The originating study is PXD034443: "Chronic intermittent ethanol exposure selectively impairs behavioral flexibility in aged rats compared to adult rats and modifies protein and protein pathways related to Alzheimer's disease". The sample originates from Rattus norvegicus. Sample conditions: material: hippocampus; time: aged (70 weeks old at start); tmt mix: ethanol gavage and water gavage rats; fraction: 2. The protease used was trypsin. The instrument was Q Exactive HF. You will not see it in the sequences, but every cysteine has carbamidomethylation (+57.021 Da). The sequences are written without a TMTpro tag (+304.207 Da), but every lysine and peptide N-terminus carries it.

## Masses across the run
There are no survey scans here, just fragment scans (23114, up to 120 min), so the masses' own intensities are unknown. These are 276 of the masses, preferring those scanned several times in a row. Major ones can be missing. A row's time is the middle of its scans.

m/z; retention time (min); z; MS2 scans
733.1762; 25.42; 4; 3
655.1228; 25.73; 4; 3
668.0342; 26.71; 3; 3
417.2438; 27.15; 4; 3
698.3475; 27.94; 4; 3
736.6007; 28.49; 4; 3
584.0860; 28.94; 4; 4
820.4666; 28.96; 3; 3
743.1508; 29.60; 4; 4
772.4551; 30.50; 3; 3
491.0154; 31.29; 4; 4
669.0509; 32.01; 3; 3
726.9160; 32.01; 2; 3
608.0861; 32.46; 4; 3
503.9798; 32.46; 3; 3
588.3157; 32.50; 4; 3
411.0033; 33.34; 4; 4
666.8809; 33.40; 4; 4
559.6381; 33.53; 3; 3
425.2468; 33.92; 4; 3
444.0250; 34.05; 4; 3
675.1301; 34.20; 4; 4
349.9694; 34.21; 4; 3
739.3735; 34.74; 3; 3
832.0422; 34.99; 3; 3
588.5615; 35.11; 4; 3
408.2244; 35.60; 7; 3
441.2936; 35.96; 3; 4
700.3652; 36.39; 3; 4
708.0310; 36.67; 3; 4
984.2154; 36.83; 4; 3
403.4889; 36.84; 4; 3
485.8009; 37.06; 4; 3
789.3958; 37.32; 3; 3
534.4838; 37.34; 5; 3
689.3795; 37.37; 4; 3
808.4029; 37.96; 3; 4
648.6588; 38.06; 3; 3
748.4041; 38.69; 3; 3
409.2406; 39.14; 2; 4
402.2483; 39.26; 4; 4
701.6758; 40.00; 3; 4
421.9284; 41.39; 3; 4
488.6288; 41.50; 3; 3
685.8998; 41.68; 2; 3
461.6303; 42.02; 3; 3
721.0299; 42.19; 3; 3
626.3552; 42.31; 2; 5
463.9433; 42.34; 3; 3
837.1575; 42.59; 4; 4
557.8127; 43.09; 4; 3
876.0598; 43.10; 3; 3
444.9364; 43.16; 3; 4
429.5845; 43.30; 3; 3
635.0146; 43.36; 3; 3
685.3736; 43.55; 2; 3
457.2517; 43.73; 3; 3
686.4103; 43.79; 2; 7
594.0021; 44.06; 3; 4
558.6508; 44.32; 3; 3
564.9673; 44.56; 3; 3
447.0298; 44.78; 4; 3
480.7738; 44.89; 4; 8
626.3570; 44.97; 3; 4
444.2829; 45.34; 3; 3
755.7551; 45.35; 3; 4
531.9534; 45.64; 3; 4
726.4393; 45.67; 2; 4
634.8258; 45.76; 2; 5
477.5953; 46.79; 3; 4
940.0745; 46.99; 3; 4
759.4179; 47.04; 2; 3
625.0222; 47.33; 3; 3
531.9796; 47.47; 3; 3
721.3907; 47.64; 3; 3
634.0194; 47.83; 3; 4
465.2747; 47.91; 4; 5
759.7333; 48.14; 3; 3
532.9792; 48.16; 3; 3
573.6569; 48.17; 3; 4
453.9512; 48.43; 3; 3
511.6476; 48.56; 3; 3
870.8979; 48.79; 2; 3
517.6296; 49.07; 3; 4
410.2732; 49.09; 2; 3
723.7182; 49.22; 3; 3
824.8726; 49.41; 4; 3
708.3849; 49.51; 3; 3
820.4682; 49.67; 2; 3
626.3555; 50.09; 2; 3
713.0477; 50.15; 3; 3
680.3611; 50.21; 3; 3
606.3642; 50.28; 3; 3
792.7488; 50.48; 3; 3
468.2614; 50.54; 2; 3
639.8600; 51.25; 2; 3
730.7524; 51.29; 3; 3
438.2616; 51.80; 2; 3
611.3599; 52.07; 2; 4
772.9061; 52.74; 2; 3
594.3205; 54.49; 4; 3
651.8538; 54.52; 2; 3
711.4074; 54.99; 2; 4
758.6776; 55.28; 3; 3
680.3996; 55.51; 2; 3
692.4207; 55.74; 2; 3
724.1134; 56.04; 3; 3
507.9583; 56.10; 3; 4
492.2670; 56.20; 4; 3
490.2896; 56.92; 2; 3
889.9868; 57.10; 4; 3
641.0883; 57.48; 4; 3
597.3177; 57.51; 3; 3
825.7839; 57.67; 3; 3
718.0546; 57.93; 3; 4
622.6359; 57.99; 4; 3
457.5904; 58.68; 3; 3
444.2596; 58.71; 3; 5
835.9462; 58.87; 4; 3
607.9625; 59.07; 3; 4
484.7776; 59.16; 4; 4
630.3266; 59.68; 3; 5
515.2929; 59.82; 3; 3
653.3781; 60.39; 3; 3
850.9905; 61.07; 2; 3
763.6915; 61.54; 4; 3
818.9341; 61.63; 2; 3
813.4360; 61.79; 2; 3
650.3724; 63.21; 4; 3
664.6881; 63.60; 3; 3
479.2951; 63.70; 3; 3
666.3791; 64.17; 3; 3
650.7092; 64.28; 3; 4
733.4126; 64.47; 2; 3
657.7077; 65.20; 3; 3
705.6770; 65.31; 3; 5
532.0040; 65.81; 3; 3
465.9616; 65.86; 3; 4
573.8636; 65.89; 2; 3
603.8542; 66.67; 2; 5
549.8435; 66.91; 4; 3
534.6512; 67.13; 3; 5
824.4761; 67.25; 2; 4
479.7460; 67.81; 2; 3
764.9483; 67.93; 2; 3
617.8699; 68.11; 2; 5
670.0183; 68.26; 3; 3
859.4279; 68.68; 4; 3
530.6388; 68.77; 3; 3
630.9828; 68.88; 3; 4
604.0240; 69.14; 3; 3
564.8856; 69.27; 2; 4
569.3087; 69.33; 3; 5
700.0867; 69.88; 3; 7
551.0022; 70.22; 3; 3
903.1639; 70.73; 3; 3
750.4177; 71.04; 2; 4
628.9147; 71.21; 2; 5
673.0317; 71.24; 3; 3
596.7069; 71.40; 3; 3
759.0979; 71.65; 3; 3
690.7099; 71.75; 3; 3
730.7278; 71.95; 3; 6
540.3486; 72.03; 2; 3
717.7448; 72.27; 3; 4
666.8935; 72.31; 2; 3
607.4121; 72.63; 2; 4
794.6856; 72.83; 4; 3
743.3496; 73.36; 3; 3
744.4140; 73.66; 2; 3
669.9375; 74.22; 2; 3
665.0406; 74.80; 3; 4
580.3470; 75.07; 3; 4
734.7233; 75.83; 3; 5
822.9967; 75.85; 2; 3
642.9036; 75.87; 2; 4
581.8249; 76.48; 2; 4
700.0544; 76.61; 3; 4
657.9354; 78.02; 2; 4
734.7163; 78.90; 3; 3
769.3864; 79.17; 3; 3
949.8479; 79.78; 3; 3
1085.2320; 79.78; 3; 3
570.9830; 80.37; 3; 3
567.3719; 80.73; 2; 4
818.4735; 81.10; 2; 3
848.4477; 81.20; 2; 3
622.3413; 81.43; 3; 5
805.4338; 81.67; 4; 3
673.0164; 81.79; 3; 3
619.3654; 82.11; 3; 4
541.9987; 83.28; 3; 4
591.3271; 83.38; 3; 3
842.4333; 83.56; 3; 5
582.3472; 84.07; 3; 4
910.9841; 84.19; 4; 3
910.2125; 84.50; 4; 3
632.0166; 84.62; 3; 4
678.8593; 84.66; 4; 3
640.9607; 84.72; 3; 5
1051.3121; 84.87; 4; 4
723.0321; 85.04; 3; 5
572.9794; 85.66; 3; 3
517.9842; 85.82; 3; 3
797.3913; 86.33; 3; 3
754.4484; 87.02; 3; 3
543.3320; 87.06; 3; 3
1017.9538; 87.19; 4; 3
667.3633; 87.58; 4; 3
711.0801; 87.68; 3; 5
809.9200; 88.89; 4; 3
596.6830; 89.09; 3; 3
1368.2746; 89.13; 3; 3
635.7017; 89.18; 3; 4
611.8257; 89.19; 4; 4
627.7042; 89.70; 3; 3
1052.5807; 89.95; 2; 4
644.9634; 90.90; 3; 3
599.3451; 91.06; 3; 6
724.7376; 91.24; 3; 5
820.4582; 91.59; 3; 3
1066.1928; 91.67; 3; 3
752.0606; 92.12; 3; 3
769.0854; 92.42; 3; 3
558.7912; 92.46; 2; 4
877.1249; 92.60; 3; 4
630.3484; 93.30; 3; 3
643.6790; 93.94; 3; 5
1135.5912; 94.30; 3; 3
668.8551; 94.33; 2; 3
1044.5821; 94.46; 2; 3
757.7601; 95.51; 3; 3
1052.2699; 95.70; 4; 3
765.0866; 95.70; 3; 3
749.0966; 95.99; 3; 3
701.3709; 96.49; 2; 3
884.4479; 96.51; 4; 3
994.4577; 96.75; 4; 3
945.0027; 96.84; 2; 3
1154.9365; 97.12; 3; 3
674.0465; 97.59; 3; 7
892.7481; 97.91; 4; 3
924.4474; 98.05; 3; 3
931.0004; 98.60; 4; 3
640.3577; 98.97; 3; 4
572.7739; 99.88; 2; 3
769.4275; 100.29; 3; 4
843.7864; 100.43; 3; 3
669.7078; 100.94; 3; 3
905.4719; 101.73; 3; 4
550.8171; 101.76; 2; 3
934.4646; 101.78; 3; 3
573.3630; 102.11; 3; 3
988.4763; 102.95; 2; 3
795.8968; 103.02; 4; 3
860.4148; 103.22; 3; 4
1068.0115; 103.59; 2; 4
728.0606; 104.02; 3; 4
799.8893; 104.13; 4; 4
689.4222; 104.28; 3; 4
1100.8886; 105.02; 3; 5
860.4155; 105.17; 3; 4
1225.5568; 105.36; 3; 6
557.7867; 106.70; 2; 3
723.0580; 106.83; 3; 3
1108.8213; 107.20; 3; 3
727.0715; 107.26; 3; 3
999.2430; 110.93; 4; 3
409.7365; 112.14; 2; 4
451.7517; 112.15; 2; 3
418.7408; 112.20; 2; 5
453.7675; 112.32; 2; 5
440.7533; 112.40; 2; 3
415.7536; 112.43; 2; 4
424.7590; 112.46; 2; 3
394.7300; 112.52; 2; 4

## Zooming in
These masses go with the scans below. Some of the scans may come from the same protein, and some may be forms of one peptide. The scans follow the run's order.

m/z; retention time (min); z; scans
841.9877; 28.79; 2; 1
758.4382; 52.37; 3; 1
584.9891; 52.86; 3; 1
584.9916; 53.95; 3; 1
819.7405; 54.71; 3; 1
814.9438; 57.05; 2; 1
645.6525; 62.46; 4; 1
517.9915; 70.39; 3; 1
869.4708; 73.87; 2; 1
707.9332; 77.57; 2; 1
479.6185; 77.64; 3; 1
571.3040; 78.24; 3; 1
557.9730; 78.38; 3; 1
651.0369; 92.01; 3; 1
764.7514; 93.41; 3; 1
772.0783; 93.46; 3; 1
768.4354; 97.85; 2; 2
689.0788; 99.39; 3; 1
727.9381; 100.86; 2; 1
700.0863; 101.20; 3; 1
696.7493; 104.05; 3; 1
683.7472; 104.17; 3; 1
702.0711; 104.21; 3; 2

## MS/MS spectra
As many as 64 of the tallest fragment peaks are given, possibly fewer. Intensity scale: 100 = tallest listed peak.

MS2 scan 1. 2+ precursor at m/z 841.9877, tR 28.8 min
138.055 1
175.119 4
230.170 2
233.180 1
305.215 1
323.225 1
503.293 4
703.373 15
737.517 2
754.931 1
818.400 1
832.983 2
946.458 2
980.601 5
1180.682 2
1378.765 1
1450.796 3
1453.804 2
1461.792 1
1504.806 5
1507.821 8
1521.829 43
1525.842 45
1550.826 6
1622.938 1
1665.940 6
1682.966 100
Top candidate: KQDAESLQR
Confidence: fairly high, 90%
Peak annotations:
- y1, 175.119
- y4, 503.293
- y6, 703.373
- y7, 818.400
- y8, 946.458
- b1, 737.517
- b3, 980.601
- b5, 1180.682
- b8++, 754.931
- precursor-H2O++, 832.983
- precursor, 1682.966
- cleaved tag, 305.215

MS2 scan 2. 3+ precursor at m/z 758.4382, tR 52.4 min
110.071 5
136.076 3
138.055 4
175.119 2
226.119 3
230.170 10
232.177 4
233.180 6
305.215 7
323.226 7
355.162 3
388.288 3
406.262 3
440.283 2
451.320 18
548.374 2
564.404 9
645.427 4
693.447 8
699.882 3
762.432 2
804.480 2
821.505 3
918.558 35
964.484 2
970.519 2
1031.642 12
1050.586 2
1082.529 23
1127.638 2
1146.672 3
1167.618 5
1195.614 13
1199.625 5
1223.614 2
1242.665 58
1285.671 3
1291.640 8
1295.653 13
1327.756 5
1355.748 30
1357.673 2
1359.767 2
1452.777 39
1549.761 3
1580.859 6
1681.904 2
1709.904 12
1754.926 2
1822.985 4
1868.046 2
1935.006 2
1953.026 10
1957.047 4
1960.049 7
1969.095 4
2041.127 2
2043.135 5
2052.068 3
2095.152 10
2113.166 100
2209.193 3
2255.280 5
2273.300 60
Top candidate: TCKEDLPQELK
Confidence: high, 99%
Peak annotations:
- y1, 451.320
- y2, 564.404
- y3, 693.447
- y4, 821.505
- y5, 918.558
- y6, 1031.642
- y7, 1146.672
- y10, 1868.046
- b1, 406.262
- b4, 1127.638
- b5, 1242.665
- b6, 1355.748
- b8, 1580.859
- b9, 1709.904
- b10, 1822.985
- y4-NH3, 804.480
- a6, 1327.756
- a9, 1681.904
- precursor, 2273.300
- int PQE, 355.162
- cleaved tag, 305.215

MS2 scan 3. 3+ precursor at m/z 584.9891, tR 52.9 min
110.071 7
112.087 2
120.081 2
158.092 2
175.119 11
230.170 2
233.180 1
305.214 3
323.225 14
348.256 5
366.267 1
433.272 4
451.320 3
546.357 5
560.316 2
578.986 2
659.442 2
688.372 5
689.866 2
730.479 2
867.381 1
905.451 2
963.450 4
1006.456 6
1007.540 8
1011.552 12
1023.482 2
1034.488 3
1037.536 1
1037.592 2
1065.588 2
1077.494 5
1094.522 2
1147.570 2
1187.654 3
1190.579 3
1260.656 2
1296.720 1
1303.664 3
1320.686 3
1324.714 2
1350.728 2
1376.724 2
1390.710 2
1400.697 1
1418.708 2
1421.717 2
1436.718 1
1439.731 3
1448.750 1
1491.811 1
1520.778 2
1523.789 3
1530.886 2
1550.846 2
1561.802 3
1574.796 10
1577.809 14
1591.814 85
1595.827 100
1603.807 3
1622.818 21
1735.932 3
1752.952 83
Top candidate: unassigned

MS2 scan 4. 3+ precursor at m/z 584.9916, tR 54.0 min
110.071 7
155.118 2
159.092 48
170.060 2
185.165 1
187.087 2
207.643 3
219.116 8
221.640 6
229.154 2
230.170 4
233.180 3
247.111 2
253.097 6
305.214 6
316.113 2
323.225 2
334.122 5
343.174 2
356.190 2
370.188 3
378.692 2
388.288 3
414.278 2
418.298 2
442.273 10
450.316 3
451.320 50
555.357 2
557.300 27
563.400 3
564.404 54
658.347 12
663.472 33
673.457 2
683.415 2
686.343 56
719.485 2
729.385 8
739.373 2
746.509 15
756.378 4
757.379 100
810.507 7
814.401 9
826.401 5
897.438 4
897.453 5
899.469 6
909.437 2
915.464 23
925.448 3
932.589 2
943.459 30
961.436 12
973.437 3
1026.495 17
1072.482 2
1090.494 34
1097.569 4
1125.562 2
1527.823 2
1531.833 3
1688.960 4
Top candidate: HDEAWM(ox)VLK
Confidence: high, 99%
Peak annotations:
- y1, 451.320
- y2, 564.404
- y3, 663.472
- y4, 810.507
- b1, 442.273
- b1++, 221.640
- b2, 557.300
- b3, 686.343
- b4, 757.379
- b5, 943.459
- b6, 1090.494
- y4-CH4SO, 746.509
- y5-CH4SO, 932.589
- b4-H2O, 739.373
- b4-H2O++, 370.188
- b5-H2O, 925.448
- b6-CH4SO, 1026.495
- b6-H2O, 1072.482
- b7-CH4SO, 1125.562
- a1, 414.278
- a3, 658.347
- a4, 729.385
- a5, 915.464
- int M(ox)V-CO, 219.116
- int M(ox)V, 247.111
- int DEA, 316.113
- int WM(ox), 334.122
- immonium H, 110.071
- immonium W, 159.092
- cleaved tag, 305.214

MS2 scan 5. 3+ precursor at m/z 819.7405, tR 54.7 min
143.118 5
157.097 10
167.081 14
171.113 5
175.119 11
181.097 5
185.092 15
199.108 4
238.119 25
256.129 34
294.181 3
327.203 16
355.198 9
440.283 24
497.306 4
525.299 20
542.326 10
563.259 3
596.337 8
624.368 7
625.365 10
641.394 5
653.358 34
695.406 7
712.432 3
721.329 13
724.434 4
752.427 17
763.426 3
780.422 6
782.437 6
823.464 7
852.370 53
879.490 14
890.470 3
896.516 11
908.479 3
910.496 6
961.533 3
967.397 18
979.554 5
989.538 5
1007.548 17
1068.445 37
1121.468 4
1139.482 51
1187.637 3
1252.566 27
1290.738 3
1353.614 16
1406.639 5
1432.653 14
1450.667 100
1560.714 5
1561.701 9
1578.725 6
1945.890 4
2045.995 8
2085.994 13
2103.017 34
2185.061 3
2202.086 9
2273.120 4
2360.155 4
Top candidate: PSAVGYQPTLATDMGTMQER
Confidence: high, 99%
Peak annotations:
- y1, 175.119
- y4, 563.259
- y6, 721.329
- y7, 852.370
- y8, 967.397
- y9, 1068.445
- y10, 1139.482
- y11, 1252.566
- y12, 1353.614
- y13, 1450.667
- y14, 1578.725
- b6, 879.490
- b7, 1007.548
- y10-H2O, 1121.468
- y13-H2O, 1432.653
- y14-H2O, 1560.714
- y14-NH3, 1561.701
- b3-H2O, 542.326
- b4-H2O, 641.394
- b7-H2O, 989.538
- b9-H2O, 1187.637
- a7, 979.554
- int AV-CO, 143.118
- int VG, 157.097
- int AV, 171.113
- int PT-H2O, 181.097
- int PT, 199.108

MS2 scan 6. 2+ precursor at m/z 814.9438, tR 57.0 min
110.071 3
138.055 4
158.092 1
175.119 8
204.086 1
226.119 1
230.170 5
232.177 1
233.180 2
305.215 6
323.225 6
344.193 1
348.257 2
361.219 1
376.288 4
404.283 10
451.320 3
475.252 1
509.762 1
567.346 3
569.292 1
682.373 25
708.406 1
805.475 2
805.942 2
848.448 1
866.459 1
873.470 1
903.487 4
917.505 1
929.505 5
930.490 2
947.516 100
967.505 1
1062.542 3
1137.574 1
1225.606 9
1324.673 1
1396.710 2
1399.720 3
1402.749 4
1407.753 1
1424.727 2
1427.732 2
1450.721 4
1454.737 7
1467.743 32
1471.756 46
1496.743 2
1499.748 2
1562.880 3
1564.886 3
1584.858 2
Top candidate: VYDPSTSTLSVR
Confidence: high, 99%
Peak annotations:
- y1, 175.119
- y3, 361.219
- y9, 947.516
- y10, 1062.542
- y11, 1225.606
- b1, 404.283
- b2, 567.346
- b3, 682.373
- b5, 866.459
- b6, 967.505
- y1-NH3, 158.092
- y3-NH3, 344.193
- y9-H2O, 929.505
- y9-NH3, 930.490
- b5-H2O, 848.448
- b8-H2O, 1137.574
- a1, 376.288
- precursor-H2O++, 805.942
- cleaved tag, 305.215

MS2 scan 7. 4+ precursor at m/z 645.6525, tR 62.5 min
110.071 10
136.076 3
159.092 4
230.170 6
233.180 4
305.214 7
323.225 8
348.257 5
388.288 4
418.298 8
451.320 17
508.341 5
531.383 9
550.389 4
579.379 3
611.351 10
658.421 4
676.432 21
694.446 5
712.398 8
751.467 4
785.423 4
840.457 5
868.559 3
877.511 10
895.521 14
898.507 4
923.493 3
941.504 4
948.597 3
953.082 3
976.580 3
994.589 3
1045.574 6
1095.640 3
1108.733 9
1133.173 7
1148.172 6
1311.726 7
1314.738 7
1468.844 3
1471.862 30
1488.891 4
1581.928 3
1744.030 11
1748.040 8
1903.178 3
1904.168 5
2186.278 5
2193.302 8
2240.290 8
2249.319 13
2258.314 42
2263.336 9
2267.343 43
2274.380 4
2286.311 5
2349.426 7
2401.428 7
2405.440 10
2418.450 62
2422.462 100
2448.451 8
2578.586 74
Top candidate: ITRPLLLMNDKPAGK
Confidence: high, 99%
Peak annotations:
- y1, 451.320
- y2, 508.341
- y3, 579.379
- y4, 676.432
- y5, 1108.733
- y8, 1468.844
- y9, 1581.928
- y12++, 953.082
- b1, 418.298
- b10, 1471.862
- b11, 1904.168
- b3-NH3, 658.421
- b5-NH3, 868.559
- cleaved tag, 305.214

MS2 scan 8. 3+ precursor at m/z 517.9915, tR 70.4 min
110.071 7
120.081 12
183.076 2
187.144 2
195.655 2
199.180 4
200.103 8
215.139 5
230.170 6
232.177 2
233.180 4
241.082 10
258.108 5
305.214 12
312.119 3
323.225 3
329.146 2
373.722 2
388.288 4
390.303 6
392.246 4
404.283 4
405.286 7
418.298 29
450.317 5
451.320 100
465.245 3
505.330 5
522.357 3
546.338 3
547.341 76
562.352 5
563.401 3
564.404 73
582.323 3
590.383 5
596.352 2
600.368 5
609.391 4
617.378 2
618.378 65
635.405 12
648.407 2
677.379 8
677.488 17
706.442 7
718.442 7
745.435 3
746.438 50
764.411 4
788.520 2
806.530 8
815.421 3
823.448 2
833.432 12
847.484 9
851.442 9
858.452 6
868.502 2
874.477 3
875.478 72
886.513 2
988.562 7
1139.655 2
Top candidate: IEAQELLK
Confidence: high, 99%
Peak annotations:
- y1, 451.320
- y2, 564.404
- y3, 677.488
- y4, 806.530
- b1, 418.298
- b2, 547.341
- b3, 618.378
- b4, 746.438
- b5, 875.478
- b6, 988.562
- y4-H2O, 788.520
- b3-H2O, 600.368
- b5-NH3, 858.452
- a1, 390.303
- a3, 590.383
- a4, 718.442
- a5, 847.484
- int AQ, 200.103
- int QE, 258.108
- int EAQ, 329.146
- cleaved tag, 305.214

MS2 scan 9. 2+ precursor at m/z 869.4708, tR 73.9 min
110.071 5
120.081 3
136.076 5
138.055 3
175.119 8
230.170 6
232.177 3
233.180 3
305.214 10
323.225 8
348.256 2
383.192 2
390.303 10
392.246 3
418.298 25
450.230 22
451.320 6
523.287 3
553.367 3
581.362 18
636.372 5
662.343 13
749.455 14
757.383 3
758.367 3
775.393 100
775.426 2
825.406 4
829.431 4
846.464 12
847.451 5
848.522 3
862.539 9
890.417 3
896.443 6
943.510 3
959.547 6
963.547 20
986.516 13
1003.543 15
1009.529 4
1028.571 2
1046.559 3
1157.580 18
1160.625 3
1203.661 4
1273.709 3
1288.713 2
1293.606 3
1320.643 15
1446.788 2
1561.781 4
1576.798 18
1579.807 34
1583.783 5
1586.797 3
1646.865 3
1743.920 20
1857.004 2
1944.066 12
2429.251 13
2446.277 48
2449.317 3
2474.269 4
Top candidate: IYPAVDPLDSTSR
Confidence: high, 99%
Peak annotations:
- y1, 175.119
- y4, 450.230
- y7, 775.393
- y8, 890.417
- y11, 1157.580
- y12, 1320.643
- b1, 418.298
- b2, 581.362
- b4, 749.455
- b5, 848.522
- b6, 963.547
- b9, 1288.713
- y7-H2O, 757.383
- y7-NH3, 758.367
- a1, 390.303
- a2, 553.367
- int PAVD, 383.192
- immonium Y, 136.076
- cleaved tag, 305.214

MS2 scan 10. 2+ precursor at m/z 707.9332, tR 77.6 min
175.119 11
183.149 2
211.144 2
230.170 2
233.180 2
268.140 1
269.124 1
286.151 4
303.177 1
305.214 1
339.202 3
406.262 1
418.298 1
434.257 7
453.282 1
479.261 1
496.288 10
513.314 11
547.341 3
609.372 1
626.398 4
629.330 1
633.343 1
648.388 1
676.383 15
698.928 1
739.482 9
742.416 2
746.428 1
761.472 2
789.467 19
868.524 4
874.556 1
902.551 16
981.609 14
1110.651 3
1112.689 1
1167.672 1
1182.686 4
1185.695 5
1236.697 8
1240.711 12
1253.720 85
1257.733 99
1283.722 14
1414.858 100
Top candidate: ELEIIPLQR
Confidence: high, 99%
Peak annotations:
- y1, 175.119
- y2, 303.177
- y4, 513.314
- y5, 626.398
- y6, 739.482
- y7, 868.524
- y8, 981.609
- b1, 434.257
- b2, 547.341
- b3, 676.383
- b4, 789.467
- b5, 902.551
- b7, 1112.689
- y2-NH3, 286.151
- y4-NH3, 496.288
- y5-NH3, 609.372
- a1, 406.262
- a3, 648.388
- a4, 761.472
- a5, 874.556
- precursor-H2O++, 698.928
- precursor, 1414.858
- int PLQ, 339.202
- cleaved tag, 305.214

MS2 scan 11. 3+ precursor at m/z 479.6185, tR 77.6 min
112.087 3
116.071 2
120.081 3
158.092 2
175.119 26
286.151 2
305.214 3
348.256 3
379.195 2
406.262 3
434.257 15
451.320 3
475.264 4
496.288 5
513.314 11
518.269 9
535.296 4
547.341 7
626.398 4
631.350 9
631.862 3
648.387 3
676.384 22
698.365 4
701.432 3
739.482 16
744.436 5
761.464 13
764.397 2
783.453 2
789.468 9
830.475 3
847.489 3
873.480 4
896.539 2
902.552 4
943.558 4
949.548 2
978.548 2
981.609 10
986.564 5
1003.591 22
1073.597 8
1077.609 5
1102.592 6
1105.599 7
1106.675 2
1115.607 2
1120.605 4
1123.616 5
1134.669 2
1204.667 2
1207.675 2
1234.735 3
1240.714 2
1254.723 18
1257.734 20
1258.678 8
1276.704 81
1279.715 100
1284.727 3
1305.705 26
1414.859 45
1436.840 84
Top candidate: no peptide assigned

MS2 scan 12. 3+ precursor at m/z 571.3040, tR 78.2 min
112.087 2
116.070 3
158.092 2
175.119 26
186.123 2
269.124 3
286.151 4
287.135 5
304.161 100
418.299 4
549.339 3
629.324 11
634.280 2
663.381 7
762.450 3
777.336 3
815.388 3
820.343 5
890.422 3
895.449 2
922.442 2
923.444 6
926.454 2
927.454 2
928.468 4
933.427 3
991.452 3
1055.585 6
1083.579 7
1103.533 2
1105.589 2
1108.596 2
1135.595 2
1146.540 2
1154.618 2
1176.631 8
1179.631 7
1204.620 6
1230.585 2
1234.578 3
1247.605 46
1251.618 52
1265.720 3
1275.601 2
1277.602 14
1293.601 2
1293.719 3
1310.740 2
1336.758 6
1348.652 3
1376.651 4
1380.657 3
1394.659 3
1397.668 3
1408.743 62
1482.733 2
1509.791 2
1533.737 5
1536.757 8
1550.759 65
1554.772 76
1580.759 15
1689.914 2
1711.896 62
Top candidate: IMNVIGEPIDER with a sodium ion in place of a proton (+21.982 Da) (unlocalised)
Confidence: fairly high, 90%
Peak annotations:
- y1, 175.119
- y2, 304.161
- y5, 629.324
- b1, 418.299
- b2, 549.339
- b3, 663.381
- b4, 762.450
- b7, 1083.579
- b9, 1293.719
- b10, 1408.743
- y1-NH3, 158.092
- y2-H2O, 286.151
- y2-NH3, 287.135
- y7-NH3, 820.343
- y8-NH3, 933.427
- y10-NH3, 1146.540
- a7, 1055.585
- a9, 1265.720
- precursor, 1711.896
- immonium R-NH3, 112.087

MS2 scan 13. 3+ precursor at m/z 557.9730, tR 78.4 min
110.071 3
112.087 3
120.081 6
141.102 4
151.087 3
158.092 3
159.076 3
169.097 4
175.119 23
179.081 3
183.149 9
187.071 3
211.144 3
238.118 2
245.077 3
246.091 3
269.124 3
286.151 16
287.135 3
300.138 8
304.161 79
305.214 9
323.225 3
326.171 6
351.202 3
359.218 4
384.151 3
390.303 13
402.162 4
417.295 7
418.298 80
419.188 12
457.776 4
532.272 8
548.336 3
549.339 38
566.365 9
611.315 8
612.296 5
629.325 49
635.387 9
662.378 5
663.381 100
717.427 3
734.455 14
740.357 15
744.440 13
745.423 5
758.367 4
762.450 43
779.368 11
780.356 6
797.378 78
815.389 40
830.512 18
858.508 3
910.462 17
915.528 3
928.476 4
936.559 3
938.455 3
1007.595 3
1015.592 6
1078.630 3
Top candidate: no peptide assigned

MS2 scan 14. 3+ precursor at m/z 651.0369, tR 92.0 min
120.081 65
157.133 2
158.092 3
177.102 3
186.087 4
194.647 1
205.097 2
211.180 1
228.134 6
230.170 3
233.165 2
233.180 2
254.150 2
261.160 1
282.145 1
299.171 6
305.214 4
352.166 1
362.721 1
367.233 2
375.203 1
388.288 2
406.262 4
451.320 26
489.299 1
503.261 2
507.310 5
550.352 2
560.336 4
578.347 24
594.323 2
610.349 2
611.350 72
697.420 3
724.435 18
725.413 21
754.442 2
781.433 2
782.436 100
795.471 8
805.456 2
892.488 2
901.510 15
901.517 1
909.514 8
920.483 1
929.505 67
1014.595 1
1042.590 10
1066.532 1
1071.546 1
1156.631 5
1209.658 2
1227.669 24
Top candidate: TTAFGFLNALCK
Confidence: high, 99%
Peak annotations:
- y1, 451.320
- y2, 611.350
- y3, 724.435
- y3++, 362.721
- y4, 795.471
- y5, 909.514
- b1, 406.262
- b2, 507.310
- b3, 578.347
- b4, 725.413
- b5, 782.436
- b6, 929.505
- b7, 1042.590
- b8, 1156.631
- b9, 1227.669
- y2-NH3, 594.323
- y5-NH3, 892.488
- b2-H2O, 489.299
- b3-H2O, 560.336
- b9-H2O, 1209.658
- a3, 550.352
- a4, 697.420
- a5, 754.442
- a6, 901.510
- a7, 1014.595
- int NA-CO, 158.092
- int FG-CO, 177.102
- int NA, 186.087
- int FG, 205.097
- int LN, 228.134
- int FL-CO, 233.165
- int FL, 261.160
- int LNA, 299.171
- int FGF, 352.166
- int FLN, 375.203
- immonium F, 120.081
- cleaved tag, 305.214

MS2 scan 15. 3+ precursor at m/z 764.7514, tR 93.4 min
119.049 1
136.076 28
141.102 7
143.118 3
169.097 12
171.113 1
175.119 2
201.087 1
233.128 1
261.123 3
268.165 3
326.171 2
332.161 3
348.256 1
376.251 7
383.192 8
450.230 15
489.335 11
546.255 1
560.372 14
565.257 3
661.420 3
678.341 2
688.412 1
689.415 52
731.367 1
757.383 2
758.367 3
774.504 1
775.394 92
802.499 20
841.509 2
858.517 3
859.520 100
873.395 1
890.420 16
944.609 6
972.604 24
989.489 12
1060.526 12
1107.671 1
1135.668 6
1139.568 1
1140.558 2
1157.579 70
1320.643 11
Compared with scan 9, this peptide measures about 554.31 Da heavier. Recurring here: that scan's y1, y4, y7, y8, y11 and y12. Shifted by that mass: scan 9's b1 to 972.604 (b7 here), b2 to 1135.668 (b8 here).
Top candidate: AIAELGIYPAVDPLDSTSR
Confidence: high, 99%
Peak annotations:
- y1, 175.119
- y4, 450.230
- y5, 565.257
- y6, 678.341
- y7, 775.394
- y8, 890.420
- y9, 989.489
- y10, 1060.526
- y11, 1157.579
- y12, 1320.643
- b1, 376.251
- b2, 489.335
- b3, 560.372
- b4, 689.415
- b5, 802.499
- b6, 859.520
- b7, 972.604
- b8, 1135.668
- y7-H2O, 757.383
- y7-NH3, 758.367
- y8-NH3, 873.395
- y11-H2O, 1139.568
- y11-NH3, 1140.558
- b6-H2O, 841.509
- a1, 348.256
- a4, 661.420
- a5, 774.504
- a7, 944.609
- a8, 1107.671
- int PA-CO, 141.102
- int LG-CO, 143.118
- int PA, 169.097
- int LG, 171.113
- int AE, 201.087
- int YP-CO, 233.128
- int YP, 261.123
- int PAV, 268.165
- int DPL, 326.171
- int YPA, 332.161
- int PAVD, 383.192
- immonium Y, 136.076

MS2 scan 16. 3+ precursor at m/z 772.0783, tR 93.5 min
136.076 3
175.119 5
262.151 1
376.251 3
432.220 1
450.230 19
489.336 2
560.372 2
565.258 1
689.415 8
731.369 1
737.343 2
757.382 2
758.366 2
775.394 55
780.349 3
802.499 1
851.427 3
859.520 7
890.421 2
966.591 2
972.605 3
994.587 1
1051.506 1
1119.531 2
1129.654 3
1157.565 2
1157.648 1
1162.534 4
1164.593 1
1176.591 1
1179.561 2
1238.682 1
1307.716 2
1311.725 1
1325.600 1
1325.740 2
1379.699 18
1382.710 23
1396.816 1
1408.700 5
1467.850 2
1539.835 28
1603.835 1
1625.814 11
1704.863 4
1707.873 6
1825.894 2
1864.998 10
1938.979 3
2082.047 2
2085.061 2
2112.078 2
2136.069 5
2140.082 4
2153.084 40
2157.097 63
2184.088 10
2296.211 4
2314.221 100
Top candidate: not identified

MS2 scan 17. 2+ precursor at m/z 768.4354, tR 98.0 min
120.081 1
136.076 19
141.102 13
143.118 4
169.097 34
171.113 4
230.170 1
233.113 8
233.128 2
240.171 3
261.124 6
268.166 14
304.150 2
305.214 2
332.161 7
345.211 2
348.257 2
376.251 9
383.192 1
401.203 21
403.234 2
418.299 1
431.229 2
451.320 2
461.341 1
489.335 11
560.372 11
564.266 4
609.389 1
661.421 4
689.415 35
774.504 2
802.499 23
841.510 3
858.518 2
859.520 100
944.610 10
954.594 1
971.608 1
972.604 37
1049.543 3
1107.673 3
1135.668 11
Compared with scan 15, the neutral mass is about 756.38 Da lighter. Recurring here: scan 15's b1, b2, b3, b4, b5, b6, b7 and b8. Shifted by that mass: scan 15's y9 to 233.113 (y2 here), y10 to 304.150 (y3 here), y11 to 401.203 (y4 here), y12 to 564.266 (y5 here).
Top candidate: AIAELGIYPAVD
Confidence: high, 99%
Peak annotations:
- y2, 233.113
- y3, 304.150
- y4, 401.203
- y5, 564.266
- b1, 376.251
- b2, 489.335
- b3, 560.372
- b4, 689.415
- b5, 802.499
- b6, 859.520
- b7, 972.604
- b8, 1135.668
- y4-H2O, 383.192
- b6-H2O, 841.510
- b7-H2O, 954.594
- a1, 348.257
- a2, 461.341
- a4, 661.421
- a5, 774.504
- a7, 944.610
- a8, 1107.673
- int PA-CO, 141.102
- int LG-CO, 143.118
- int PA, 169.097
- int LG, 171.113
- int YP-CO, 233.128
- int YP, 261.124
- int PAV, 268.166
- int YPA, 332.161
- int GIYP, 431.229
- immonium Y, 136.076
- cleaved tag, 305.214

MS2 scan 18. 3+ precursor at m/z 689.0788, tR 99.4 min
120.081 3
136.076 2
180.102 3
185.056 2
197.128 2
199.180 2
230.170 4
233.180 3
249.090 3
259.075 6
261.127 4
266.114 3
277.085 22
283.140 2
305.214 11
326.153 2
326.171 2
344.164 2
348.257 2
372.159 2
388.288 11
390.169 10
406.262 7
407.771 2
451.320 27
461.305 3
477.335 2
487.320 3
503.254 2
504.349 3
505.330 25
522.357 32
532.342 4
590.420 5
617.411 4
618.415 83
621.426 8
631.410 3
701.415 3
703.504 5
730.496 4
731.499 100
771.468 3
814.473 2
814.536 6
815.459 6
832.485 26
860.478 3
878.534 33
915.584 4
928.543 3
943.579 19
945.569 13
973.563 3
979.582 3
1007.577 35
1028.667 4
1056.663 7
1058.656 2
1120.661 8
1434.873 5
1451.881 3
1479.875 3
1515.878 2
Top candidate: TVLIM(ox)ELINN(-nh3)VAK
Confidence: medium, 70%
Lower-ranked matches: TVLIM(ox)ELIN(-nh3)NVAK - very low, 5%; something unlisted - very low, 25%
Peak annotations, assuming the first:
- y1, 451.320
- y2, 522.357
- y3, 621.426
- y5, 832.485
- y6, 945.569
- y7, 1058.656
- b1, 406.262
- b2, 505.330
- b3, 618.415
- b4, 731.499
- b5, 878.534
- b6, 1007.577
- b7, 1120.661
- y2-H2O, 504.349
- y4-NH3, 701.415
- y5-NH3, 815.459
- y6-NH3, 928.543
- b2-H2O, 487.320
- b5-CH4SO, 814.536
- b6-CH4SO, 943.579
- b7-CH4SO, 1056.663
- b11-CH4SO, 1479.875
- a2, 477.335
- a3, 590.420
- a4, 703.504
- a6, 979.582
- int M(ox)E-CO, 249.090
- int M(ox)E-H2O, 259.075
- int IM(ox), 261.127
- int M(ox)E, 277.085
- int IM(ox)E-H2O, 372.159
- int IM(ox)E, 390.169
- int LIM(ox)E, 503.254
- cleaved tag, 305.214

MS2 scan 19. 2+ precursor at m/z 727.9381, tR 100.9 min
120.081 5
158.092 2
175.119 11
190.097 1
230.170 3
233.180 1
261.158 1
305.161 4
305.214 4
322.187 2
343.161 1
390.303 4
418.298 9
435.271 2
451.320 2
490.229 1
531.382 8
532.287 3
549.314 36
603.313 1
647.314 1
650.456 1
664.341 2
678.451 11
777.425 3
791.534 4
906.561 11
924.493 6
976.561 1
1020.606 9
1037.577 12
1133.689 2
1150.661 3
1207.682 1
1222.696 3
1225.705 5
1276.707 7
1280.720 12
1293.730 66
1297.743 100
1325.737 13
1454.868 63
Top candidate: LLFIDNIFR
Confidence: high, 99%
Peak annotations:
- y1, 175.119
- y2, 322.187
- y3, 435.271
- y4, 549.314
- y5, 664.341
- y6, 777.425
- y7, 924.493
- y8, 1037.577
- b1, 418.298
- b2, 531.382
- b3, 678.451
- b4, 791.534
- b5, 906.561
- b6, 1020.606
- b7, 1133.689
- y1-NH3, 158.092
- y2-NH3, 305.161
- y4-NH3, 532.287
- y5-NH3, 647.314
- a1, 390.303
- a3, 650.456
- precursor, 1454.868
- int IDN, 343.161
- int FIDN, 490.229
- immonium F, 120.081
- cleaved tag, 305.214

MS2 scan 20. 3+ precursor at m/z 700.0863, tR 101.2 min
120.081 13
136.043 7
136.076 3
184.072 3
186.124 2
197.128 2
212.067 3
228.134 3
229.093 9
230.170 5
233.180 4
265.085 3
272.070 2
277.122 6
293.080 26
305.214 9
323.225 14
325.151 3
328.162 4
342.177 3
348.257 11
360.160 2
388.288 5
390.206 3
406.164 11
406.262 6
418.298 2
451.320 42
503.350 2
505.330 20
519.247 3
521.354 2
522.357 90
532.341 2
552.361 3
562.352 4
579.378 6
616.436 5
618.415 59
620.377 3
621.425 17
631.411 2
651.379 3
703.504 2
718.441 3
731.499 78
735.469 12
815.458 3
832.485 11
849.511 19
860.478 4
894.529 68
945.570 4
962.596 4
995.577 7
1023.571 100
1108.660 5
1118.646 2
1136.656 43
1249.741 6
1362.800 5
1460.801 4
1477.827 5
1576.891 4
Top candidate: TVLIM(diox)ELINNVAK
Confidence: fairly high, 90%
Peak annotations:
- y1, 451.320
- y2, 522.357
- y3, 621.425
- y4, 735.469
- y5, 849.511
- y6, 962.596
- b1, 406.262
- b2, 505.330
- b3, 618.415
- b4, 731.499
- b5, 894.529
- b6, 1023.571
- b7, 1136.656
- b8, 1249.741
- b10, 1477.827
- b11, 1576.891
- y4-NH3, 718.441
- y5-NH3, 832.485
- y6-NH3, 945.570
- b7-H2O, 1118.646
- b10-NH3, 1460.801
- a4, 703.504
- a6, 995.577
- a7, 1108.660
- int IN, 228.134
- int NN, 229.093
- int M(diox)E-CO, 265.085
- int IM(diox), 277.122
- int M(diox)E, 293.080
- int NNV, 328.162
- int INN, 342.177
- int LIM(diox), 390.206
- int IM(diox)E, 406.164
- int LIM(diox)E, 519.247
- cleaved tag, 305.214

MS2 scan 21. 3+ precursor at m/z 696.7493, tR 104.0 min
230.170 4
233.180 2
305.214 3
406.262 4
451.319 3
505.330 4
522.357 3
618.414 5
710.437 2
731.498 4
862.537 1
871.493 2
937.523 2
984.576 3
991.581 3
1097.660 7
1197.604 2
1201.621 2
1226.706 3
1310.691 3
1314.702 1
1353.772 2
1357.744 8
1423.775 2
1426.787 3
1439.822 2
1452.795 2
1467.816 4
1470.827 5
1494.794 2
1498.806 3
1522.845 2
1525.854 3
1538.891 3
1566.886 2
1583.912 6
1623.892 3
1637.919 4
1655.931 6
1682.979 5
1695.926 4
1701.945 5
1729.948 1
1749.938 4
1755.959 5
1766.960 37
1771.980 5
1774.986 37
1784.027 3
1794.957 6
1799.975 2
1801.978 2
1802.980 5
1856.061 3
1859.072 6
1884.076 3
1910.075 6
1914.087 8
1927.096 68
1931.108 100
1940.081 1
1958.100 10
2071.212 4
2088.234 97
Top candidate: none found

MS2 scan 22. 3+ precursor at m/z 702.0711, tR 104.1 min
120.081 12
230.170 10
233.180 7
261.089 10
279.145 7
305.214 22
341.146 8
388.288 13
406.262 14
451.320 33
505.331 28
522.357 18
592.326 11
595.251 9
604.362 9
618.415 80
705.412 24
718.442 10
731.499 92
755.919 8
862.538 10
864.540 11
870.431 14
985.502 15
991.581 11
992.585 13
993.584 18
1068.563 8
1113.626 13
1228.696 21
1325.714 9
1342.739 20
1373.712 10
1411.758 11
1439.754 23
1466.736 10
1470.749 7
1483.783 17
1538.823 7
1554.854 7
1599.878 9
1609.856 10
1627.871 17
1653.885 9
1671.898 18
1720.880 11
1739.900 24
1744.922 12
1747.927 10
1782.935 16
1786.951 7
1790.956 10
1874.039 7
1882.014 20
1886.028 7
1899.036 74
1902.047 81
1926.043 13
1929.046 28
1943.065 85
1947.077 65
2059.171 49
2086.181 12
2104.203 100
Top candidate: no confident match

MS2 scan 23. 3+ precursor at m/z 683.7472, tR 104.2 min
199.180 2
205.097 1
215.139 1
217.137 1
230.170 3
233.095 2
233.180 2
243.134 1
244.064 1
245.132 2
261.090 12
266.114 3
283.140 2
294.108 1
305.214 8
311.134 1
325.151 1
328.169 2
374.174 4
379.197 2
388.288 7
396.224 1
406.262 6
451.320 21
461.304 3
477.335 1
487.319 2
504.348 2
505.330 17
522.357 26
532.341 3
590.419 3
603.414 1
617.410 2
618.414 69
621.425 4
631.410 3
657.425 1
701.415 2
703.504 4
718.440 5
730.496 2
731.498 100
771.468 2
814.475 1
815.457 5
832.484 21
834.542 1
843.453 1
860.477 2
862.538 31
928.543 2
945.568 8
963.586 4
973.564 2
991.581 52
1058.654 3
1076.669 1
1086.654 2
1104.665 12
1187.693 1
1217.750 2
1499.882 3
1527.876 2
Against scan 20, this peptide measures about 49.02 Da lighter. The peaks in common include scan 20's b1, b2, b3, b4, y1, y2 and y3. Moved by the same mass: that scan's b11 to 1527.876.
Top candidate: TVLIMELINN(-nh3)VAK
Confidence: medium, 75%
Lower-ranked matches: something unlisted - very low, 25%
Peak annotations:
- y1, 451.320
- y2, 522.357
- y3, 621.425
- y4, 718.440
- y5, 832.484
- y6, 945.568
- y7, 1058.654
- y8, 1187.693
- b1, 406.262
- b2, 505.330
- b3, 618.414
- b4, 731.498
- b5, 862.538
- b6, 991.581
- b7, 1104.665
- b8, 1217.750
- b11, 1527.876
- y2-H2O, 504.348
- y3-H2O, 603.414
- y4-NH3, 701.415
- y5-NH3, 815.457
- y6-NH3, 928.543
- b2-H2O, 487.319
- b6-H2O, 973.564
- b7-H2O, 1086.654
- a2, 477.335
- a3, 590.419
- a4, 703.504
- a5, 834.542
- a6, 963.586
- a7, 1076.669
- a11, 1499.882
- int EL-CO, 215.139
- int IM-CO, 217.137
- int ME-CO, 233.095
- int EL, 243.134
- int IM, 245.132
- int ME, 261.090
- int NN(-nh3)V, 311.134
- int INN(-nh3), 325.151
- int IME, 374.174
- cleaved tag, 305.214

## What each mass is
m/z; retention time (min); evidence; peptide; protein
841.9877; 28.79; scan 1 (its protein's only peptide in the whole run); KQDAESLQR; Fdps (rests on one peptide)
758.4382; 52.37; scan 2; TCKEDLPQELK; Fer
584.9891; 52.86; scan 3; unknown; -
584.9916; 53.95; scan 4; HDEAWM(ox)VLK; Sv2a
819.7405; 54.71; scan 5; PSAVGYQPTLATDMGTMQER; Atp5f1b
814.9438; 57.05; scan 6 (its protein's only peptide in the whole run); VYDPSTSTLSVR; Col12a1 (rests on one peptide)
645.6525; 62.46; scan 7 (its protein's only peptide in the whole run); ITRPLLLMNDKPAGK; Cpne2 (rests on one peptide)
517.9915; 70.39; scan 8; IEAQELLK; Fer
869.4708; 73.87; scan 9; IYPAVDPLDSTSR; Atp5f1b
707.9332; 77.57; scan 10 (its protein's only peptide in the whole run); ELEIIPLQR; Impa1 (rests on one peptide)
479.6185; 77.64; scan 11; unknown; -
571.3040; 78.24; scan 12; IMNVIGEPIDER with a sodium ion in place of a proton (+21.982 Da); the site is not settled; Atp5f1b
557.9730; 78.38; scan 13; unknown; -
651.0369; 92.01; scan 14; TTAFGFLNALCK; Sv2a
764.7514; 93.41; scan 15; AIAELGIYPAVDPLDSTSR; Atp5f1b
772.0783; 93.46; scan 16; unknown; -
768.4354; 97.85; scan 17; AIAELGIYPAVD; Atp5f1b
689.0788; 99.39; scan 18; TVLIM(ox)ELINN(-nh3)VAK (uncertain); Atp5f1b, if the peptide is right
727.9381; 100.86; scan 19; LLFIDNIFR; Atp5f1b
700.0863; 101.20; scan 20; TVLIM(diox)ELINNVAK; Atp5f1b
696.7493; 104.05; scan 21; unknown; -
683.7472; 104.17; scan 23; TVLIMELINN(-nh3)VAK (uncertain); Atp5f1b, if the peptide is right
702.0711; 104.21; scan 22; unknown; -

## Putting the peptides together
- Scans 2 and 8: 2 peptides of Tyrosine-protein kinase Fer (Fer, P09760). These scans cover residues 469-476 and 593-603 of its 823 residues.
- Scans 4 and 14: 2 peptides of Synaptic vesicle glycoprotein 2A (Sv2a, Q02563). These scans cover residues 367-375 and 683-694 of its 742 residues.
- Scans 5, 9, 12, 15, 17, 19 and 20: 7 peptides of ATP synthase F(1) complex catalytic subunit beta, mitochondrial (Atp5f1b, P10719). These scans cover residues 144-155, 213-225, 302-310, 326-345 and 388-406 of its 529 residues. Scans 18 and 23 may belong here too.